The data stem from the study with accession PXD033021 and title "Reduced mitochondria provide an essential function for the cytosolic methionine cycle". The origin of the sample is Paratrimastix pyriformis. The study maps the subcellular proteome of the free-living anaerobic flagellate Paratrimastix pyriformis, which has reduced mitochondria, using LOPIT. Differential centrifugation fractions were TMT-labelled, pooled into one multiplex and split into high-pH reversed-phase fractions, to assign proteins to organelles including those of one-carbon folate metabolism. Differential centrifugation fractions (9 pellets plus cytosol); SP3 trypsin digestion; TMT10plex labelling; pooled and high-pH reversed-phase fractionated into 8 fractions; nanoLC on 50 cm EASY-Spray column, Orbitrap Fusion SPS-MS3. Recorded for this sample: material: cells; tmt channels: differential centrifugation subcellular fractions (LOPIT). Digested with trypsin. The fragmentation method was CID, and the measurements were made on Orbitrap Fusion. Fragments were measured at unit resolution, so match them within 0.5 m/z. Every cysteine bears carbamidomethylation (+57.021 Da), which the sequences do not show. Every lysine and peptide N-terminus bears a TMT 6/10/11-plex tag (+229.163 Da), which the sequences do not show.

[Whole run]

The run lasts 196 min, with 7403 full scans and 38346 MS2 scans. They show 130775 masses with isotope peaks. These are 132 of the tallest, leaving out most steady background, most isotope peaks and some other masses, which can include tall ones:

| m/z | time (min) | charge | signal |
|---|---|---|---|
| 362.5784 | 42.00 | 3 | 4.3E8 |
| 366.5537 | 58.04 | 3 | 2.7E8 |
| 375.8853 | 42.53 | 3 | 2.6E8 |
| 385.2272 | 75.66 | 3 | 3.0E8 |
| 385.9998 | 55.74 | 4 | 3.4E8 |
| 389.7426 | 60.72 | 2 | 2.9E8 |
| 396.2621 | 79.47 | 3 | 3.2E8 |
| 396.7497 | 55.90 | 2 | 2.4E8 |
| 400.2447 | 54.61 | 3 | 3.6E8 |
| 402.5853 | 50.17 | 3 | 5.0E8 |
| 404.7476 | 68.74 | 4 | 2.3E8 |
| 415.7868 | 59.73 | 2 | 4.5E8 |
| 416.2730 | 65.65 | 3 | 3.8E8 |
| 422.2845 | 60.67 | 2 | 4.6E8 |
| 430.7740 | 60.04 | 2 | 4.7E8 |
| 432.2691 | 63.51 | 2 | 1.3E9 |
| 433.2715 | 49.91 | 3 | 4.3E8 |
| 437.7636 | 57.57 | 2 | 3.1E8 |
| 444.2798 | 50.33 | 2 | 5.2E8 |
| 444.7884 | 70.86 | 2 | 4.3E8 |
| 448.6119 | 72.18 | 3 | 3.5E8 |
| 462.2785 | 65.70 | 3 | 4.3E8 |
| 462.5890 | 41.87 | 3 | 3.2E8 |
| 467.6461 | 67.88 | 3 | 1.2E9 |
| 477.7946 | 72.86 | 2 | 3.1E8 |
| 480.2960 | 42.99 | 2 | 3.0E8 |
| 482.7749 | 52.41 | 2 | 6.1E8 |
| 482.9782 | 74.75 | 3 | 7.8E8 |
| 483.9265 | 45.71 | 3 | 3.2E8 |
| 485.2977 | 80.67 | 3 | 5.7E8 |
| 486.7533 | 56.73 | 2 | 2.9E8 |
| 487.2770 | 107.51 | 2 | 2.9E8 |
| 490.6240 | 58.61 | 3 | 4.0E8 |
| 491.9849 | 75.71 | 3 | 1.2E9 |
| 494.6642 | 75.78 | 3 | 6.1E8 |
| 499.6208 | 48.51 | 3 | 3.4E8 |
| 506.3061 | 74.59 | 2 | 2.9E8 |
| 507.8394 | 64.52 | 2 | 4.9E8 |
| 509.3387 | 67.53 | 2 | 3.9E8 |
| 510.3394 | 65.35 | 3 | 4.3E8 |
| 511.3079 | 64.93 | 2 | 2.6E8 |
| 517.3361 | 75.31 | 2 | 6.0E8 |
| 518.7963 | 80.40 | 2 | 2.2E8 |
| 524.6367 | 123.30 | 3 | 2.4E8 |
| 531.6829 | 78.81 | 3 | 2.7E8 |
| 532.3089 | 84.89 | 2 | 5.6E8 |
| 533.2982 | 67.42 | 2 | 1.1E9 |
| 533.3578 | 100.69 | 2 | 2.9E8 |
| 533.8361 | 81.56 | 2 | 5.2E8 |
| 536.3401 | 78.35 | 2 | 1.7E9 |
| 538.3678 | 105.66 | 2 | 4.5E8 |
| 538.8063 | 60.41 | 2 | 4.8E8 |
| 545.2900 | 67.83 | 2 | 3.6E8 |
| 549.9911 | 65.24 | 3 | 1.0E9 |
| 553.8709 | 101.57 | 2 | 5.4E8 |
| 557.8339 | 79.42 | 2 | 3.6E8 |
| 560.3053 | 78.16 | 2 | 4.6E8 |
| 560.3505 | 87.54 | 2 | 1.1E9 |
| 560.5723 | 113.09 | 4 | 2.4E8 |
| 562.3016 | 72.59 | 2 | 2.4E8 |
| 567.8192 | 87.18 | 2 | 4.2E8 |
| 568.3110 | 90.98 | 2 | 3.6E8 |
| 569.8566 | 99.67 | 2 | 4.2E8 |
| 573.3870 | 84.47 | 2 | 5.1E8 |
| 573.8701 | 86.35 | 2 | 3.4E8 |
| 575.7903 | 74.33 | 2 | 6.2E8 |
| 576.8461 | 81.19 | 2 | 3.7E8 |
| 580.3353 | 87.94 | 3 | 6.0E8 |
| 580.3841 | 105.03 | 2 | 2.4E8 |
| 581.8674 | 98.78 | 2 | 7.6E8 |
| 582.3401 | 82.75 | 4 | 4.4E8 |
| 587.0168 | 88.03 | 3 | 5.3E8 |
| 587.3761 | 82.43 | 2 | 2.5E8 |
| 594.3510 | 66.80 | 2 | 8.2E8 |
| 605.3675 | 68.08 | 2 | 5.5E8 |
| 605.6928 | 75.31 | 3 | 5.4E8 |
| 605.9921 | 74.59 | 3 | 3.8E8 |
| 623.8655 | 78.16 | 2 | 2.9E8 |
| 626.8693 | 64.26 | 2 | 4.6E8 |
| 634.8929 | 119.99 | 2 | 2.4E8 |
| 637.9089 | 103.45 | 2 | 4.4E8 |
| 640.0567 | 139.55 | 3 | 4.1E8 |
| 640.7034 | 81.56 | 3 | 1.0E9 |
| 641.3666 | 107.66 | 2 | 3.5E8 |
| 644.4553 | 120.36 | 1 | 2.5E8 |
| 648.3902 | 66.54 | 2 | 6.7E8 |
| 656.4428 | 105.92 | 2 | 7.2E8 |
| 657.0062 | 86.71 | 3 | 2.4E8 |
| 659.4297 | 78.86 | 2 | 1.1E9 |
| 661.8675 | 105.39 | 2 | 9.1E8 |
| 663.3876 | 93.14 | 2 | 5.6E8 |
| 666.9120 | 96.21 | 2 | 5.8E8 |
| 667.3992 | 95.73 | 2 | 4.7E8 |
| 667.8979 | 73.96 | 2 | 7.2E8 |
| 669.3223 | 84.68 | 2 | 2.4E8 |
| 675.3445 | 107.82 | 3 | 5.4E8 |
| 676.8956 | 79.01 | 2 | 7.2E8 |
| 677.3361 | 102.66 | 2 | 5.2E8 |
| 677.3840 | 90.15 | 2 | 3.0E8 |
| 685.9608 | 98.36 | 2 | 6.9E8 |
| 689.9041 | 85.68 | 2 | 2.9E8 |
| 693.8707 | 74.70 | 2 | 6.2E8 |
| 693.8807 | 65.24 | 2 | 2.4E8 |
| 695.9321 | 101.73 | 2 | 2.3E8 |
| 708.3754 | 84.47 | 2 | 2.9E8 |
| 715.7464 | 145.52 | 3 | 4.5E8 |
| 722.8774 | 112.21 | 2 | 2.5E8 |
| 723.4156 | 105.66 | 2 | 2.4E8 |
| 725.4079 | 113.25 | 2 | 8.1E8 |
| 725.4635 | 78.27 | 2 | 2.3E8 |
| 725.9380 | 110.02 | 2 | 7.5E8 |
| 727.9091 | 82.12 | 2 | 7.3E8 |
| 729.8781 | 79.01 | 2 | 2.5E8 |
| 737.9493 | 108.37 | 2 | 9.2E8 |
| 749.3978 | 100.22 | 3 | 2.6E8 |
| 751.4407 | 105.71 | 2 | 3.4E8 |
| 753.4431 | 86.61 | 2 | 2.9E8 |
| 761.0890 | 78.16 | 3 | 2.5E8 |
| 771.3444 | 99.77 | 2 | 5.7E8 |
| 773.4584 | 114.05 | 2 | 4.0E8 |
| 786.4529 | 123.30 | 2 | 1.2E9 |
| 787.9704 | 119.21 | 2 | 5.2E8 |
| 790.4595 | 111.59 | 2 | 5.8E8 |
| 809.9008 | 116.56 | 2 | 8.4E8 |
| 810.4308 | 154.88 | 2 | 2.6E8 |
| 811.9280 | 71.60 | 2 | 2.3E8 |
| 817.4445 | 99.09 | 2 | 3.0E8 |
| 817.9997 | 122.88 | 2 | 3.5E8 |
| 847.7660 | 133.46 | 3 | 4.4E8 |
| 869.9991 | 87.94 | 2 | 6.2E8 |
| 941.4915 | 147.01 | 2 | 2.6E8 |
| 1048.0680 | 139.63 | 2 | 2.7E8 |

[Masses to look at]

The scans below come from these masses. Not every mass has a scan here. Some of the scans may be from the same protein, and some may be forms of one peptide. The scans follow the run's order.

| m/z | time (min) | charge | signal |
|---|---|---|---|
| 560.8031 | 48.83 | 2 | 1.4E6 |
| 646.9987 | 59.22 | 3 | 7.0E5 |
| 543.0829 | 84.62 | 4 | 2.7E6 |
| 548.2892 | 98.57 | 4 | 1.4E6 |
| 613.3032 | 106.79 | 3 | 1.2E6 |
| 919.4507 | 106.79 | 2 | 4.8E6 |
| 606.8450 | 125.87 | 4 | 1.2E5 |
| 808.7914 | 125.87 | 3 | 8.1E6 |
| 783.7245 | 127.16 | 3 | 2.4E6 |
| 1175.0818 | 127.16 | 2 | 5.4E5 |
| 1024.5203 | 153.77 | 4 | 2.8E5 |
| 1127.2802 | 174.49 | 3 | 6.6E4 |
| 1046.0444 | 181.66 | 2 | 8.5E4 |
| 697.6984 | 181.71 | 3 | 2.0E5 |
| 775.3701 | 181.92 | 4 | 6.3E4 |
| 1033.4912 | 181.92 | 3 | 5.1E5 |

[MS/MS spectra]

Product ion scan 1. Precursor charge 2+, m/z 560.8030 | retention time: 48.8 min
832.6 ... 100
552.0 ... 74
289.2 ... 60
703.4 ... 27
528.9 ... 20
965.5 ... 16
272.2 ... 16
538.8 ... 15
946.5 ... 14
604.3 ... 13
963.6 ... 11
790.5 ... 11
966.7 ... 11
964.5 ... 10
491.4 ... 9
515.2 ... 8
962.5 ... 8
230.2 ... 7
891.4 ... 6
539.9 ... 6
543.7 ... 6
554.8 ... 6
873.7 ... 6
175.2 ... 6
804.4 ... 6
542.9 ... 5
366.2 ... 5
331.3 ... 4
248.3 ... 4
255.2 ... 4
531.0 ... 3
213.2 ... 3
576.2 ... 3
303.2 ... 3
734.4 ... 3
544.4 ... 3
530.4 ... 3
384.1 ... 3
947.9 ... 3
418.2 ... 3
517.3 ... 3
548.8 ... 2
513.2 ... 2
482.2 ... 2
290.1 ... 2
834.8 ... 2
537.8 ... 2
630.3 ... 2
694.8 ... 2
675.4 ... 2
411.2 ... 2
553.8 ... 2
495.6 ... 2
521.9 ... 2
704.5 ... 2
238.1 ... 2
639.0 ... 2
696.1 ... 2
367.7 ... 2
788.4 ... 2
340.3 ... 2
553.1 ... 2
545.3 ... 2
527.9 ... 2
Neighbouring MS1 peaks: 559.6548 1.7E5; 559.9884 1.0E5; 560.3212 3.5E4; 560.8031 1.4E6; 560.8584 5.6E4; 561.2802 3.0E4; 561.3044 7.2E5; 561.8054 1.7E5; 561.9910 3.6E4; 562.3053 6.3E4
Fragment annotation: 175.2 y1+, 272.2 y2-NH3+, 289.2 y2+, 331.3 b1+, 418.2 y3+, 491.4 b2+, 517.3 y4+, 552.0 precursor-H2O++, 604.3 b3+, 675.4 a4+, 703.4 b4+, 704.5 b4+ isotope, 790.5 y6+, 832.6 b5+, 946.5 b6+
Suggested sequence: TCIVENR (firm, 99%)
From: S-adenosylmethionine synthase (PAPYR_3833, A0ABQ8UNS9)

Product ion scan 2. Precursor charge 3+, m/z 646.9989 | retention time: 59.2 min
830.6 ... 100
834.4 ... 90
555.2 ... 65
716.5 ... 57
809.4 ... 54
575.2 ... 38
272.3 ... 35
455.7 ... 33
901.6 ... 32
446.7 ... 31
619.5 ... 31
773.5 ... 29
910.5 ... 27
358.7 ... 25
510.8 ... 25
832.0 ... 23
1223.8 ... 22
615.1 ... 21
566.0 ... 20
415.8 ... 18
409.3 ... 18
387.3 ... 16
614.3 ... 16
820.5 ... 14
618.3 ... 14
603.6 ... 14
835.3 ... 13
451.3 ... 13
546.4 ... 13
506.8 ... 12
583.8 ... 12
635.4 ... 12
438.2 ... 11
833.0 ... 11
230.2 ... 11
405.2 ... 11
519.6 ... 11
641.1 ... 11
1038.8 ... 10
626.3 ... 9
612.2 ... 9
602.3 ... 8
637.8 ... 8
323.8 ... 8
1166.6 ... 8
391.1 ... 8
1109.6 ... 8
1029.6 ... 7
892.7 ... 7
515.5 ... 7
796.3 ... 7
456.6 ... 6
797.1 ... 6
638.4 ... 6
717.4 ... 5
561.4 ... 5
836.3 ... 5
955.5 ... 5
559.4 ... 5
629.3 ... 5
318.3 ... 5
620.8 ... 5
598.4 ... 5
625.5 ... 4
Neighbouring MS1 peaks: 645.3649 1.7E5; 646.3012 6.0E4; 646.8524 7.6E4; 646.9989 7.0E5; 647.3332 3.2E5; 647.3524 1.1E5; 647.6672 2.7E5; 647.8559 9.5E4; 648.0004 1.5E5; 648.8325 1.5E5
Fragment annotation: 272.3 y2+, 323.8 b4++, 387.3 y7++, 409.3 y3+, 415.8 y8++, 451.3 y9++, 455.7 y13+++ or b6++, 515.5 y10++, 546.4 b8-H2O++, 555.2 b8++, 566.0 y11++, 575.2 b3+ or b9-H2O++, 583.8 b9++, 603.6 b10-H2O++, 612.2 b10++, 619.5 y5+, 638.4 y12-H2O++, 641.1 precursor-H2O+++, 716.5 y6+, 717.4 y6+ isotope, 773.5 y7+, 809.4 b5+, 830.6 y8+, 834.4 b14++, 901.6 y9+, 910.5 b6+, 1029.6 y10+, 1109.6 b8+, 1166.6 b9+, 1223.8 b10+
Suggested sequence: CANAYTQAGGPPLHPR (firm, 99%)
From: Uncharacterized protein (PAPYR_13513, A0ABQ8U2I1)

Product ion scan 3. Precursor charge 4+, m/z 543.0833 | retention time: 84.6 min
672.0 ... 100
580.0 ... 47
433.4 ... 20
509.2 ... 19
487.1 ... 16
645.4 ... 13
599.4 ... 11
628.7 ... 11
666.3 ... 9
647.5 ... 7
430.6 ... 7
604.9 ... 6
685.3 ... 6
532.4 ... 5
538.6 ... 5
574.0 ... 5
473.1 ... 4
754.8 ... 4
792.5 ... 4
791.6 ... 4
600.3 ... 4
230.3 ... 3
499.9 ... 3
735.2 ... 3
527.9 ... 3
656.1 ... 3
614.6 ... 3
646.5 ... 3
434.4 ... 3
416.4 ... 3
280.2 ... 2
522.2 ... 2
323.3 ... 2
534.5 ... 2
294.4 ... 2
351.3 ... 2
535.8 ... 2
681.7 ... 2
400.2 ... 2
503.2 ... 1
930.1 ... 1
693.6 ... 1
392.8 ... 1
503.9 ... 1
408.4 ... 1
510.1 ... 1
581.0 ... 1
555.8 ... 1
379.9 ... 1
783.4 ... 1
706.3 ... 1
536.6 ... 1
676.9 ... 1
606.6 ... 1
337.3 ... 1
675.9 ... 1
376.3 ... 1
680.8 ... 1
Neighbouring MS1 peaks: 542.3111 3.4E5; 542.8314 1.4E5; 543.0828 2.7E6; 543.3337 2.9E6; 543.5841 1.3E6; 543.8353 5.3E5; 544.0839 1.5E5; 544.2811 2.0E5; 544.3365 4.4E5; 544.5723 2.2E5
Fragment annotation: 323.3 y4++, 433.4 y2+, 434.4 y2+ isotope, 487.1 b5++, 509.2 b9+++, 580.0 b11+++, 599.4 y8++, 628.7 b7++, 645.4 y4+, 646.5 y4+ isotope, 656.1 y9++, 735.2 y11++
Suggested sequence: KNGTLPWLRPDGK (firm, 99%)
From: S-adenosylmethionine synthase (PAPYR_3833, A0ABQ8UNS9)

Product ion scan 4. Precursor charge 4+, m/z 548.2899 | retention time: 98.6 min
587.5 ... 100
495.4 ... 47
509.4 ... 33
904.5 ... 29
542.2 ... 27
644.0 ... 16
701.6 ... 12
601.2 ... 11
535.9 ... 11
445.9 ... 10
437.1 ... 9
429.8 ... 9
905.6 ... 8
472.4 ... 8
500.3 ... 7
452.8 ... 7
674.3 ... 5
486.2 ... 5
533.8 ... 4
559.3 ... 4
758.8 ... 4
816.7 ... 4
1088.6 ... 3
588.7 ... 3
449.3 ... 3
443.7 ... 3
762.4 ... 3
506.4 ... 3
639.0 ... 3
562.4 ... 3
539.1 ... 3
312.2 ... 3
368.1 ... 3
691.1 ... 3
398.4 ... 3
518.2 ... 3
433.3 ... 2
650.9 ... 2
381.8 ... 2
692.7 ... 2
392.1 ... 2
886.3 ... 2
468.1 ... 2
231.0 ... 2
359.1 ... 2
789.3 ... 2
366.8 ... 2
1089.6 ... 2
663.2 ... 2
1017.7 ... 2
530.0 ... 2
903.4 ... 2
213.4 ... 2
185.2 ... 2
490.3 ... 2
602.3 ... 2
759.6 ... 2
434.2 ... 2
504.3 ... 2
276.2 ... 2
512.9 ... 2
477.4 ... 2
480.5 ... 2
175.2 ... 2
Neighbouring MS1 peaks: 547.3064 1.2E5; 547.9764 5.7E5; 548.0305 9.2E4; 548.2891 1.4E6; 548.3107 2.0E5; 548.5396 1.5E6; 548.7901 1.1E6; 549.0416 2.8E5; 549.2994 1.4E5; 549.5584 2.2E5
Fragment annotation: 312.2 y2+, 359.1 b1+, 381.8 y6++, 429.8 y11+++, 445.9 y7++, 449.3 y3+, 472.4 b2+, 495.4 y8++, 509.4 b7++, 535.9 b8-H2O++, 559.3 b3+, 562.4 y4+, 587.5 y10++, 601.2 b9++, 644.0 y11++, 650.9 b10++, 701.6 y12++, 762.4 y6+, 789.3 b5+, 816.7 y14++, 904.5 b6+, 905.6 b6+ isotope, 1017.7 b7+, 1088.6 b8+, 1089.6 b8+ isotope
Suggested sequence: ELSDDDLALVQAEIHHR (firm, 99%)
From: Leucine rich repeat family protein (PAPYR_1796, A0ABQ8UTL3)

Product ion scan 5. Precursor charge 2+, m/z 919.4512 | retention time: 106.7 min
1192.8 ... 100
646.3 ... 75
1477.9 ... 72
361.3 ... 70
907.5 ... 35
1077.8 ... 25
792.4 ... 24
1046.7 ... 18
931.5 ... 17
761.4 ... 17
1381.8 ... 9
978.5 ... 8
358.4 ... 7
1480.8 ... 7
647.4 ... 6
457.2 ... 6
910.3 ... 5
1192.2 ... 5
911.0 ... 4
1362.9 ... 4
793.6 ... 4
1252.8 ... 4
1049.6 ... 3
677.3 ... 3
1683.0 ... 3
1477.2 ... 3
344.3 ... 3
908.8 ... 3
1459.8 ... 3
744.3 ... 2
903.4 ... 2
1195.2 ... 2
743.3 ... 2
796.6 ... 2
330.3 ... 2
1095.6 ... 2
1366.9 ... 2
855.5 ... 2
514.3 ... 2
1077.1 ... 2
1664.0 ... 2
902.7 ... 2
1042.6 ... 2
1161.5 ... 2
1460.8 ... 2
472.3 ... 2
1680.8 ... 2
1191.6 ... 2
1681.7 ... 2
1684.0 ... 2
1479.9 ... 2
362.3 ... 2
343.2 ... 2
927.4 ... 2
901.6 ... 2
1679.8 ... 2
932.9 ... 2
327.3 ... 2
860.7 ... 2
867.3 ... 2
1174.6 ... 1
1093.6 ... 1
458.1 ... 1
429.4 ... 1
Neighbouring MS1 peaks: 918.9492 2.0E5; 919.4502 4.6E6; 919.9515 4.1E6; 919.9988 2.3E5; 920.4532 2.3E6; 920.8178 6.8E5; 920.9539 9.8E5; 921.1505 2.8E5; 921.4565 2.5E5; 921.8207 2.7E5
Fragment annotation: 330.3 a1+, 344.3 y2-NH3+, 358.4 b1+, 361.3 y2+, 362.3 y2+ isotope, 514.3 b3+, 646.3 y5+, 647.4 y5+ isotope, 677.3 b4+, 744.3 y6-NH3+, 761.4 y6+, 792.4 b5+, 907.5 b6+, 931.5 y8+, 978.5 b7+, 1046.7 y9+, 1049.6 a8+, 1077.8 b8+, 1192.8 b9+, 1362.9 b11+, 1381.8 y12+, 1459.8 b12-H2O+, 1477.9 b12+, 1480.8 y13+
Suggested sequence: QVGYDDAVN(+0.98)GIDWR (good, 90%)
From: S-adenosylmethionine synthase (PAPYR_3833, A0ABQ8UNS9)

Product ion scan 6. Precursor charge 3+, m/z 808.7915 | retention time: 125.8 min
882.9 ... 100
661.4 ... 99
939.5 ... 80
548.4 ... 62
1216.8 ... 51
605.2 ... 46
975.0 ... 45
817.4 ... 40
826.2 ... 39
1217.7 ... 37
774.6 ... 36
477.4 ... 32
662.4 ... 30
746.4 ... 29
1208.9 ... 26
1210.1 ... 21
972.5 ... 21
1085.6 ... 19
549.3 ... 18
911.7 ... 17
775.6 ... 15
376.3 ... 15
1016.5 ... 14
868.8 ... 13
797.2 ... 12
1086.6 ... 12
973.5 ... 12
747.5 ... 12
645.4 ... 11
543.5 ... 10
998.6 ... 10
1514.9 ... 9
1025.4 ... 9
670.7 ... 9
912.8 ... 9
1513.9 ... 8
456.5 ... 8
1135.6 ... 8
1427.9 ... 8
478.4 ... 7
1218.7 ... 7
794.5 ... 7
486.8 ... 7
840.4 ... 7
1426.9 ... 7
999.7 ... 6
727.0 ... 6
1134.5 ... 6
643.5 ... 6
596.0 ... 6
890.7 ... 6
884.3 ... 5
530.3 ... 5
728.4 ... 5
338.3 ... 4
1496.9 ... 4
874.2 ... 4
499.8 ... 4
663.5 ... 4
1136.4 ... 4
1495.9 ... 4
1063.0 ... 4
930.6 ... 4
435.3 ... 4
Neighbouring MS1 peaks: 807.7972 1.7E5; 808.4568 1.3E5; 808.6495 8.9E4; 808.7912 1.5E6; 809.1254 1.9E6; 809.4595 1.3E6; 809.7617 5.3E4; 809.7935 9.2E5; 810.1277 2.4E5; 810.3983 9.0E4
Fragment annotation: 376.3 y1+, 456.5 y6++, 477.4 y2+, 478.4 y2+ isotope, 486.8 b7++, 499.8 y7++, 530.3 y3-H2O+, 543.5 b8++, 548.4 y3+, 549.3 y3+ isotope, 596.0 y9-H2O++, 605.2 y9++, 643.5 y4-H2O+, 645.4 b4+, 661.4 y4+, 662.4 y4+ isotope, 670.7 y10++, 727.0 y11++, 728.4 b5-H2O+, 746.4 b5+, 747.5 b5+ isotope, 774.6 y5+, 775.6 y5+ isotope, 826.2 b13++, 882.9 b14++, 890.7 y14++, 911.7 y6+, 912.8 y6+ isotope, 939.5 b15++, 972.5 b7+, 973.5 b7+ isotope, 975.0 b16++, 998.6 y7+, 999.7 y7+ isotope, 1016.5 b17-H2O++ or b17-NH3++, 1025.4 b17++, 1085.6 b8+, 1086.6 b8+ isotope, 1208.9 y9+, 1210.1 y9+ isotope, 1216.8 b9+, 1217.7 b9+ isotope, 1426.9 b11+, 1495.9 b12-H2O+, 1496.9 b12-NH3+, 1513.9 b12+, 1514.9 b12+ isotope
Suggested sequence: ATNETPELMPLSHLLATK (firm, 99%)
From: S-adenosylmethionine synthase (PAPYR_3833, A0ABQ8UNS9)

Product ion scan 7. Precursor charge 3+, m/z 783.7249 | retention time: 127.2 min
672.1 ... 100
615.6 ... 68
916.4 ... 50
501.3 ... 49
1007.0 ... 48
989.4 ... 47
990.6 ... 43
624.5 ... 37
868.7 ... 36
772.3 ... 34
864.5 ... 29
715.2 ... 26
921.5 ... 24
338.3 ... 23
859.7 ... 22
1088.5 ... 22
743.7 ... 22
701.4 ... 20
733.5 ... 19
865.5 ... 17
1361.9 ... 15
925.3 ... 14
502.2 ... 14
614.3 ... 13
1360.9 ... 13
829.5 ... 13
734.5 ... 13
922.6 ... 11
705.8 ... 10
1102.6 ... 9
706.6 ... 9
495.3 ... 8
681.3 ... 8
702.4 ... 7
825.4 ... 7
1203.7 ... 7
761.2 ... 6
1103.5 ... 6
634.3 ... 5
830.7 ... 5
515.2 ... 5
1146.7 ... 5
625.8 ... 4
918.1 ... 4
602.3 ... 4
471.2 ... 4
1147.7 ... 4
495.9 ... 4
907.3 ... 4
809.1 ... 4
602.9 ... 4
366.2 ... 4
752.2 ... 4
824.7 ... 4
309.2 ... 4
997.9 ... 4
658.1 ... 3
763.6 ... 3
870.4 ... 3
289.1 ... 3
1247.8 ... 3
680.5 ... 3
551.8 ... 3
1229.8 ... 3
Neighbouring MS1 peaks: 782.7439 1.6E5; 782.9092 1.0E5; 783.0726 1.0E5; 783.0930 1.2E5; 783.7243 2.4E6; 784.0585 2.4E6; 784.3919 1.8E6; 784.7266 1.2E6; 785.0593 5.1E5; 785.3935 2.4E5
Fragment annotation: 338.3 y2+, 495.3 y7++, 501.3 y3+, 502.2 y3+ isotope, 551.8 y8++, 602.3 y9++, 614.3 y4+, 615.6 b9-H2O++, 624.5 b9++, 634.3 b3+, 672.1 b10-H2O++, 701.4 y5+, 702.4 y5+ isotope, 715.2 y11++, 733.5 b4+, 743.7 y12++, 809.1 y13++, 829.5 y6+, 859.7 b13-H2O++, 864.5 b5+, 865.5 b5+ isotope, 868.7 b13++, 921.5 b6+, 922.6 b6+ isotope, 925.3 b14++, 989.4 y7+, 1007.0 b15++, 1088.5 b16++, 1102.6 y8+, 1103.5 y8+ isotope, 1146.7 b8+, 1147.7 b8+ isotope, 1203.7 y9+
Suggested sequence: FQEVMGPQTICQSLYYR (firm, 99%)
From: ADP-ribosylation/crystallin J1 (PAPYR_6986, A0ABQ8UE06)

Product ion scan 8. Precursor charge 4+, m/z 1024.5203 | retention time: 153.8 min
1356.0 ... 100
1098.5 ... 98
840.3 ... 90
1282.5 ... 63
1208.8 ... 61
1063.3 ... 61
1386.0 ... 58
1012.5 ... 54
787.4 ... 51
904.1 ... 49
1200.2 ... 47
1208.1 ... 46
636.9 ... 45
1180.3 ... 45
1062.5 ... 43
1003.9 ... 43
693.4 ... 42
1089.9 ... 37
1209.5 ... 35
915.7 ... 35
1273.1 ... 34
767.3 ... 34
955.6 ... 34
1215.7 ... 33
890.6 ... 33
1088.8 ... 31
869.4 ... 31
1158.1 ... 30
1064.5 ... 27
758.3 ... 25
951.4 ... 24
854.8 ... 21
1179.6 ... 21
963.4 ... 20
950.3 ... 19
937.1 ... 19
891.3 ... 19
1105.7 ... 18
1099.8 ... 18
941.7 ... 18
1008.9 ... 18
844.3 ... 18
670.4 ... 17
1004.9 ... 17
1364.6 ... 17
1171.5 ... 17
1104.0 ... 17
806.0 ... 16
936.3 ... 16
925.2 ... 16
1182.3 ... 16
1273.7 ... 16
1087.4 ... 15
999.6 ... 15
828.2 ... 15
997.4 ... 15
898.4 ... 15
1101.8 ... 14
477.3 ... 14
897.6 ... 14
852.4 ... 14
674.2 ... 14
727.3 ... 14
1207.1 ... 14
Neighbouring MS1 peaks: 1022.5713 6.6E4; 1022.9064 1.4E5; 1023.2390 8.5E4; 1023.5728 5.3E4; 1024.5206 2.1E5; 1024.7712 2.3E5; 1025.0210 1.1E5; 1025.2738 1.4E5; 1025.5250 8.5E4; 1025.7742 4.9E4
Fragment annotation: 477.3 y2+, 727.3 y11++, 787.4 b5+, 806.0 y20+++, 840.3 y13++, 897.6 b7-H2O+, 904.1 y22+++, 915.7 b7+, 1062.5 y17++, 1087.4 b9+, 1098.5 y18++, 1158.1 b20++, 1179.6 y19++ or y31+++, 1208.8 y9+ or b21++, 1215.7 b10+
Suggested sequence: AEEDIGAGDQGIM(+15.99)FGYATNETPELMPLSHLLATK selected as M+1 (firm, 98%)
From: S-adenosylmethionine synthase (PAPYR_3833, A0ABQ8UNS9)

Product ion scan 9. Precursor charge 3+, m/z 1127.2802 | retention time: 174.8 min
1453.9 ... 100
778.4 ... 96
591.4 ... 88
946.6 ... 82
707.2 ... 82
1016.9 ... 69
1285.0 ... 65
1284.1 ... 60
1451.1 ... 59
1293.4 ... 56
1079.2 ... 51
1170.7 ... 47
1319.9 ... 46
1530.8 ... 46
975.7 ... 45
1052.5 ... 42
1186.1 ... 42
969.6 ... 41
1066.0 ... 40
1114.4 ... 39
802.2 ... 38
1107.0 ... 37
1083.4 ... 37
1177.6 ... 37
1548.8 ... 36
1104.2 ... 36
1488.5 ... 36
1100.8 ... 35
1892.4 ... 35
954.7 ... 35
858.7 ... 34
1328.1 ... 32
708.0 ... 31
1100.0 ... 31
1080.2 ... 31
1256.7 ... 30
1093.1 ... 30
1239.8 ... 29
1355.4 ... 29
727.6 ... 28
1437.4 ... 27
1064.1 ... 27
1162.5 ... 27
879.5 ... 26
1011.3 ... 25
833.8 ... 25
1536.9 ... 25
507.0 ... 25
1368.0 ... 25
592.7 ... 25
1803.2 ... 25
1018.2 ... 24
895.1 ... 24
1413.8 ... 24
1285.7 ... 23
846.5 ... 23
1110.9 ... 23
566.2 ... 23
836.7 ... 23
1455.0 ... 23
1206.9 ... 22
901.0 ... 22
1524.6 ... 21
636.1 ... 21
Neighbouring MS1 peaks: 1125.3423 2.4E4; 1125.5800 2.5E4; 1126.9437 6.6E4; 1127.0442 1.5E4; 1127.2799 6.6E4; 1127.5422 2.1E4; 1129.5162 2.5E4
Fragment annotation: nothing assigned
Suggested sequence: no confident match

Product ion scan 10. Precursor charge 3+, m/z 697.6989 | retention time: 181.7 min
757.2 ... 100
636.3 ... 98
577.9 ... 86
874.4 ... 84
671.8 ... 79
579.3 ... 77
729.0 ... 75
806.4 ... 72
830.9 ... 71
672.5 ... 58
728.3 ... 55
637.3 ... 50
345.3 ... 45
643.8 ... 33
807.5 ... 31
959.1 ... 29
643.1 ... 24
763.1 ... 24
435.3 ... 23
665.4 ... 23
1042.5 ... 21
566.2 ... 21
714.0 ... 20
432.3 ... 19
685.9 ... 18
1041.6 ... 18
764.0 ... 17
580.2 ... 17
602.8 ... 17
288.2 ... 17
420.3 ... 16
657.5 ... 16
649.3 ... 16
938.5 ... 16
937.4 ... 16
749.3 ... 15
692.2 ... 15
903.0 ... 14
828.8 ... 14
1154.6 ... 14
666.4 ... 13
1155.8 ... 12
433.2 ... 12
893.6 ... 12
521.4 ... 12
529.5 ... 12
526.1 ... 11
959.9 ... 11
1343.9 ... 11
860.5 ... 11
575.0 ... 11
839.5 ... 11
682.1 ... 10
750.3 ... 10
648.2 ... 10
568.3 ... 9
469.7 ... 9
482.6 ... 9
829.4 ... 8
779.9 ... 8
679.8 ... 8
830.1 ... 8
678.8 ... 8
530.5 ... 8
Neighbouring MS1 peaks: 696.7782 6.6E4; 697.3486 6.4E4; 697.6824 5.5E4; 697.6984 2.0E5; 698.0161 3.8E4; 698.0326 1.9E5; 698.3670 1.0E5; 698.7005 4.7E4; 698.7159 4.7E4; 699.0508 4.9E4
Fragment annotation: 288.2 y2+, 345.3 y3+, 432.3 y4+, 526.1 y10++, 577.9 b8++, 579.3 y5+, 580.2 y5+ isotope, 636.3 y6+, 637.3 y6+ isotope, 643.8 b9++, 671.8 b10++, 728.3 b11++, 749.3 y7+, 757.2 b12++, 806.4 y8+, 807.5 y8+ isotope, 830.9 b13++, 839.5 y15++ or b5+, 874.4 b14++, 893.6 b15-H2O++, 937.4 y9+, 959.1 b16++, 1041.6 b7+, 1154.6 b8+, 1155.8 b8+ isotope
Suggested sequence: IADYFSDLMGIGFSGIR (firm, 99%)
From: Alpha amylase domain protein (PAPYR_9735, A0ABQ8UBC4)

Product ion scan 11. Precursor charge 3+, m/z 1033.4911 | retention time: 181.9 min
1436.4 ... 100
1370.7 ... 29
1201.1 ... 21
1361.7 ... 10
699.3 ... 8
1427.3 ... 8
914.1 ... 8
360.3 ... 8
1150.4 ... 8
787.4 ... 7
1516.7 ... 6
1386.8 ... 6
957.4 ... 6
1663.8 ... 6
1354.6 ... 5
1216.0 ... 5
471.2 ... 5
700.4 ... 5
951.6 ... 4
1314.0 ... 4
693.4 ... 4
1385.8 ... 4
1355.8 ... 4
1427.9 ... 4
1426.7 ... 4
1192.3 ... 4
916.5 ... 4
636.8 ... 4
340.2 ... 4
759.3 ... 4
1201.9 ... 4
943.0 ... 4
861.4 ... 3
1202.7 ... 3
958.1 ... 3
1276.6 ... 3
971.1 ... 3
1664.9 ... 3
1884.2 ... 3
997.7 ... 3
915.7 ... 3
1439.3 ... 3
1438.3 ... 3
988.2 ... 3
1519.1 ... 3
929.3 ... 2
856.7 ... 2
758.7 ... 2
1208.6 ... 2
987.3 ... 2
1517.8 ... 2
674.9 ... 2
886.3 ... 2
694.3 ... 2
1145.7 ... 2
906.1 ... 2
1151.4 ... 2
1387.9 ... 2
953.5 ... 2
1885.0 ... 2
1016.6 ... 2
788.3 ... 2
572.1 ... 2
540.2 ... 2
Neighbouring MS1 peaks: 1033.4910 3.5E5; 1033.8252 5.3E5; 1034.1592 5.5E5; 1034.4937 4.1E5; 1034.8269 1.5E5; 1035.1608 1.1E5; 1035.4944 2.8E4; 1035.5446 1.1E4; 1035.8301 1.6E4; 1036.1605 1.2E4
Fragment annotation: 360.3 y3+, 699.3 y6+, 700.4 y6+ isotope, 787.4 b5+, 788.3 b5+ isotope, 915.7 b7+, 1150.4 b20++, 1385.8 b12+, 1516.7 b13+, 1517.8 b13+ isotope, 1663.8 b14+, 1664.9 b14+ isotope
Suggested sequence: AEEDIGAGDQGIMFGYATNETPELMPL (good, 90%)
From: S-adenosylmethionine synthase (PAPYR_3833, A0ABQ8UNS9)

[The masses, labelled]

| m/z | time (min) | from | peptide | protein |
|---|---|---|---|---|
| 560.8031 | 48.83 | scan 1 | TCIVENR | S-adenosylmethionine synthase (A0ABQ8UNS9) |
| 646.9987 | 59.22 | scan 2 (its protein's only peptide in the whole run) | CANAYTQAGGPPLHPR | Uncharacterized protein (A0ABQ8U2I1) (rests on one peptide) |
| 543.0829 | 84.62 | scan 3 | KNGTLPWLRPDGK | S-adenosylmethionine synthase (A0ABQ8UNS9) |
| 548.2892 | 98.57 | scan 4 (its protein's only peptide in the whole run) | ELSDDDLALVQAEIHHR | Leucine rich repeat family protein (A0ABQ8UTL3) (rests on one peptide) |
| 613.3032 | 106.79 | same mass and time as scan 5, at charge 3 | QVGYDDAVN(+0.98)GIDWR | S-adenosylmethionine synthase (A0ABQ8UNS9) |
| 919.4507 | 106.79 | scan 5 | QVGYDDAVN(+0.98)GIDWR | S-adenosylmethionine synthase (A0ABQ8UNS9) |
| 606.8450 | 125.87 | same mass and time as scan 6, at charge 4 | ATNETPELMPLSHLLATK | S-adenosylmethionine synthase (A0ABQ8UNS9) |
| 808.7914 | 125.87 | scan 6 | ATNETPELMPLSHLLATK | S-adenosylmethionine synthase (A0ABQ8UNS9) |
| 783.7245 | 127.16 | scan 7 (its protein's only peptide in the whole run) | FQEVMGPQTICQSLYYR | ADP-ribosylation/crystallin J1 (A0ABQ8UE06) (rests on one peptide) |
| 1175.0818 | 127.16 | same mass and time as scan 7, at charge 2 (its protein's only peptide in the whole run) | FQEVMGPQTICQSLYYR | ADP-ribosylation/crystallin J1 (A0ABQ8UE06) (rests on one peptide) |
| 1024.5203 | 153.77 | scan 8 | AEEDIGAGDQGIM(+15.99)FGYATNETPELMPLSHLLATK selected as M+1 | S-adenosylmethionine synthase (A0ABQ8UNS9) |
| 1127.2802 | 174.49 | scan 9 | unknown | - |
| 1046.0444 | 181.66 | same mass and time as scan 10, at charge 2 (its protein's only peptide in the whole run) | IADYFSDLMGIGFSGIR | Alpha amylase domain protein (A0ABQ8UBC4) (rests on one peptide) |
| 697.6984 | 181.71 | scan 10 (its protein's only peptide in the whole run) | IADYFSDLMGIGFSGIR | Alpha amylase domain protein (A0ABQ8UBC4) (rests on one peptide) |
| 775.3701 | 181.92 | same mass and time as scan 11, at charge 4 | AEEDIGAGDQGIMFGYATNETPELMPL | S-adenosylmethionine synthase (A0ABQ8UNS9) |
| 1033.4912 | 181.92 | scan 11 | AEEDIGAGDQGIMFGYATNETPELMPL | S-adenosylmethionine synthase (A0ABQ8UNS9) |

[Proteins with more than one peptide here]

- Scans 1, 3, 5, 6, 8 and 11: 6 peptides of S-adenosylmethionine synthase (PAPYR_3833, A0ABQ8UNS9). These scans cover residues 80-100, 117-150 and 160-172 of its 392 residues.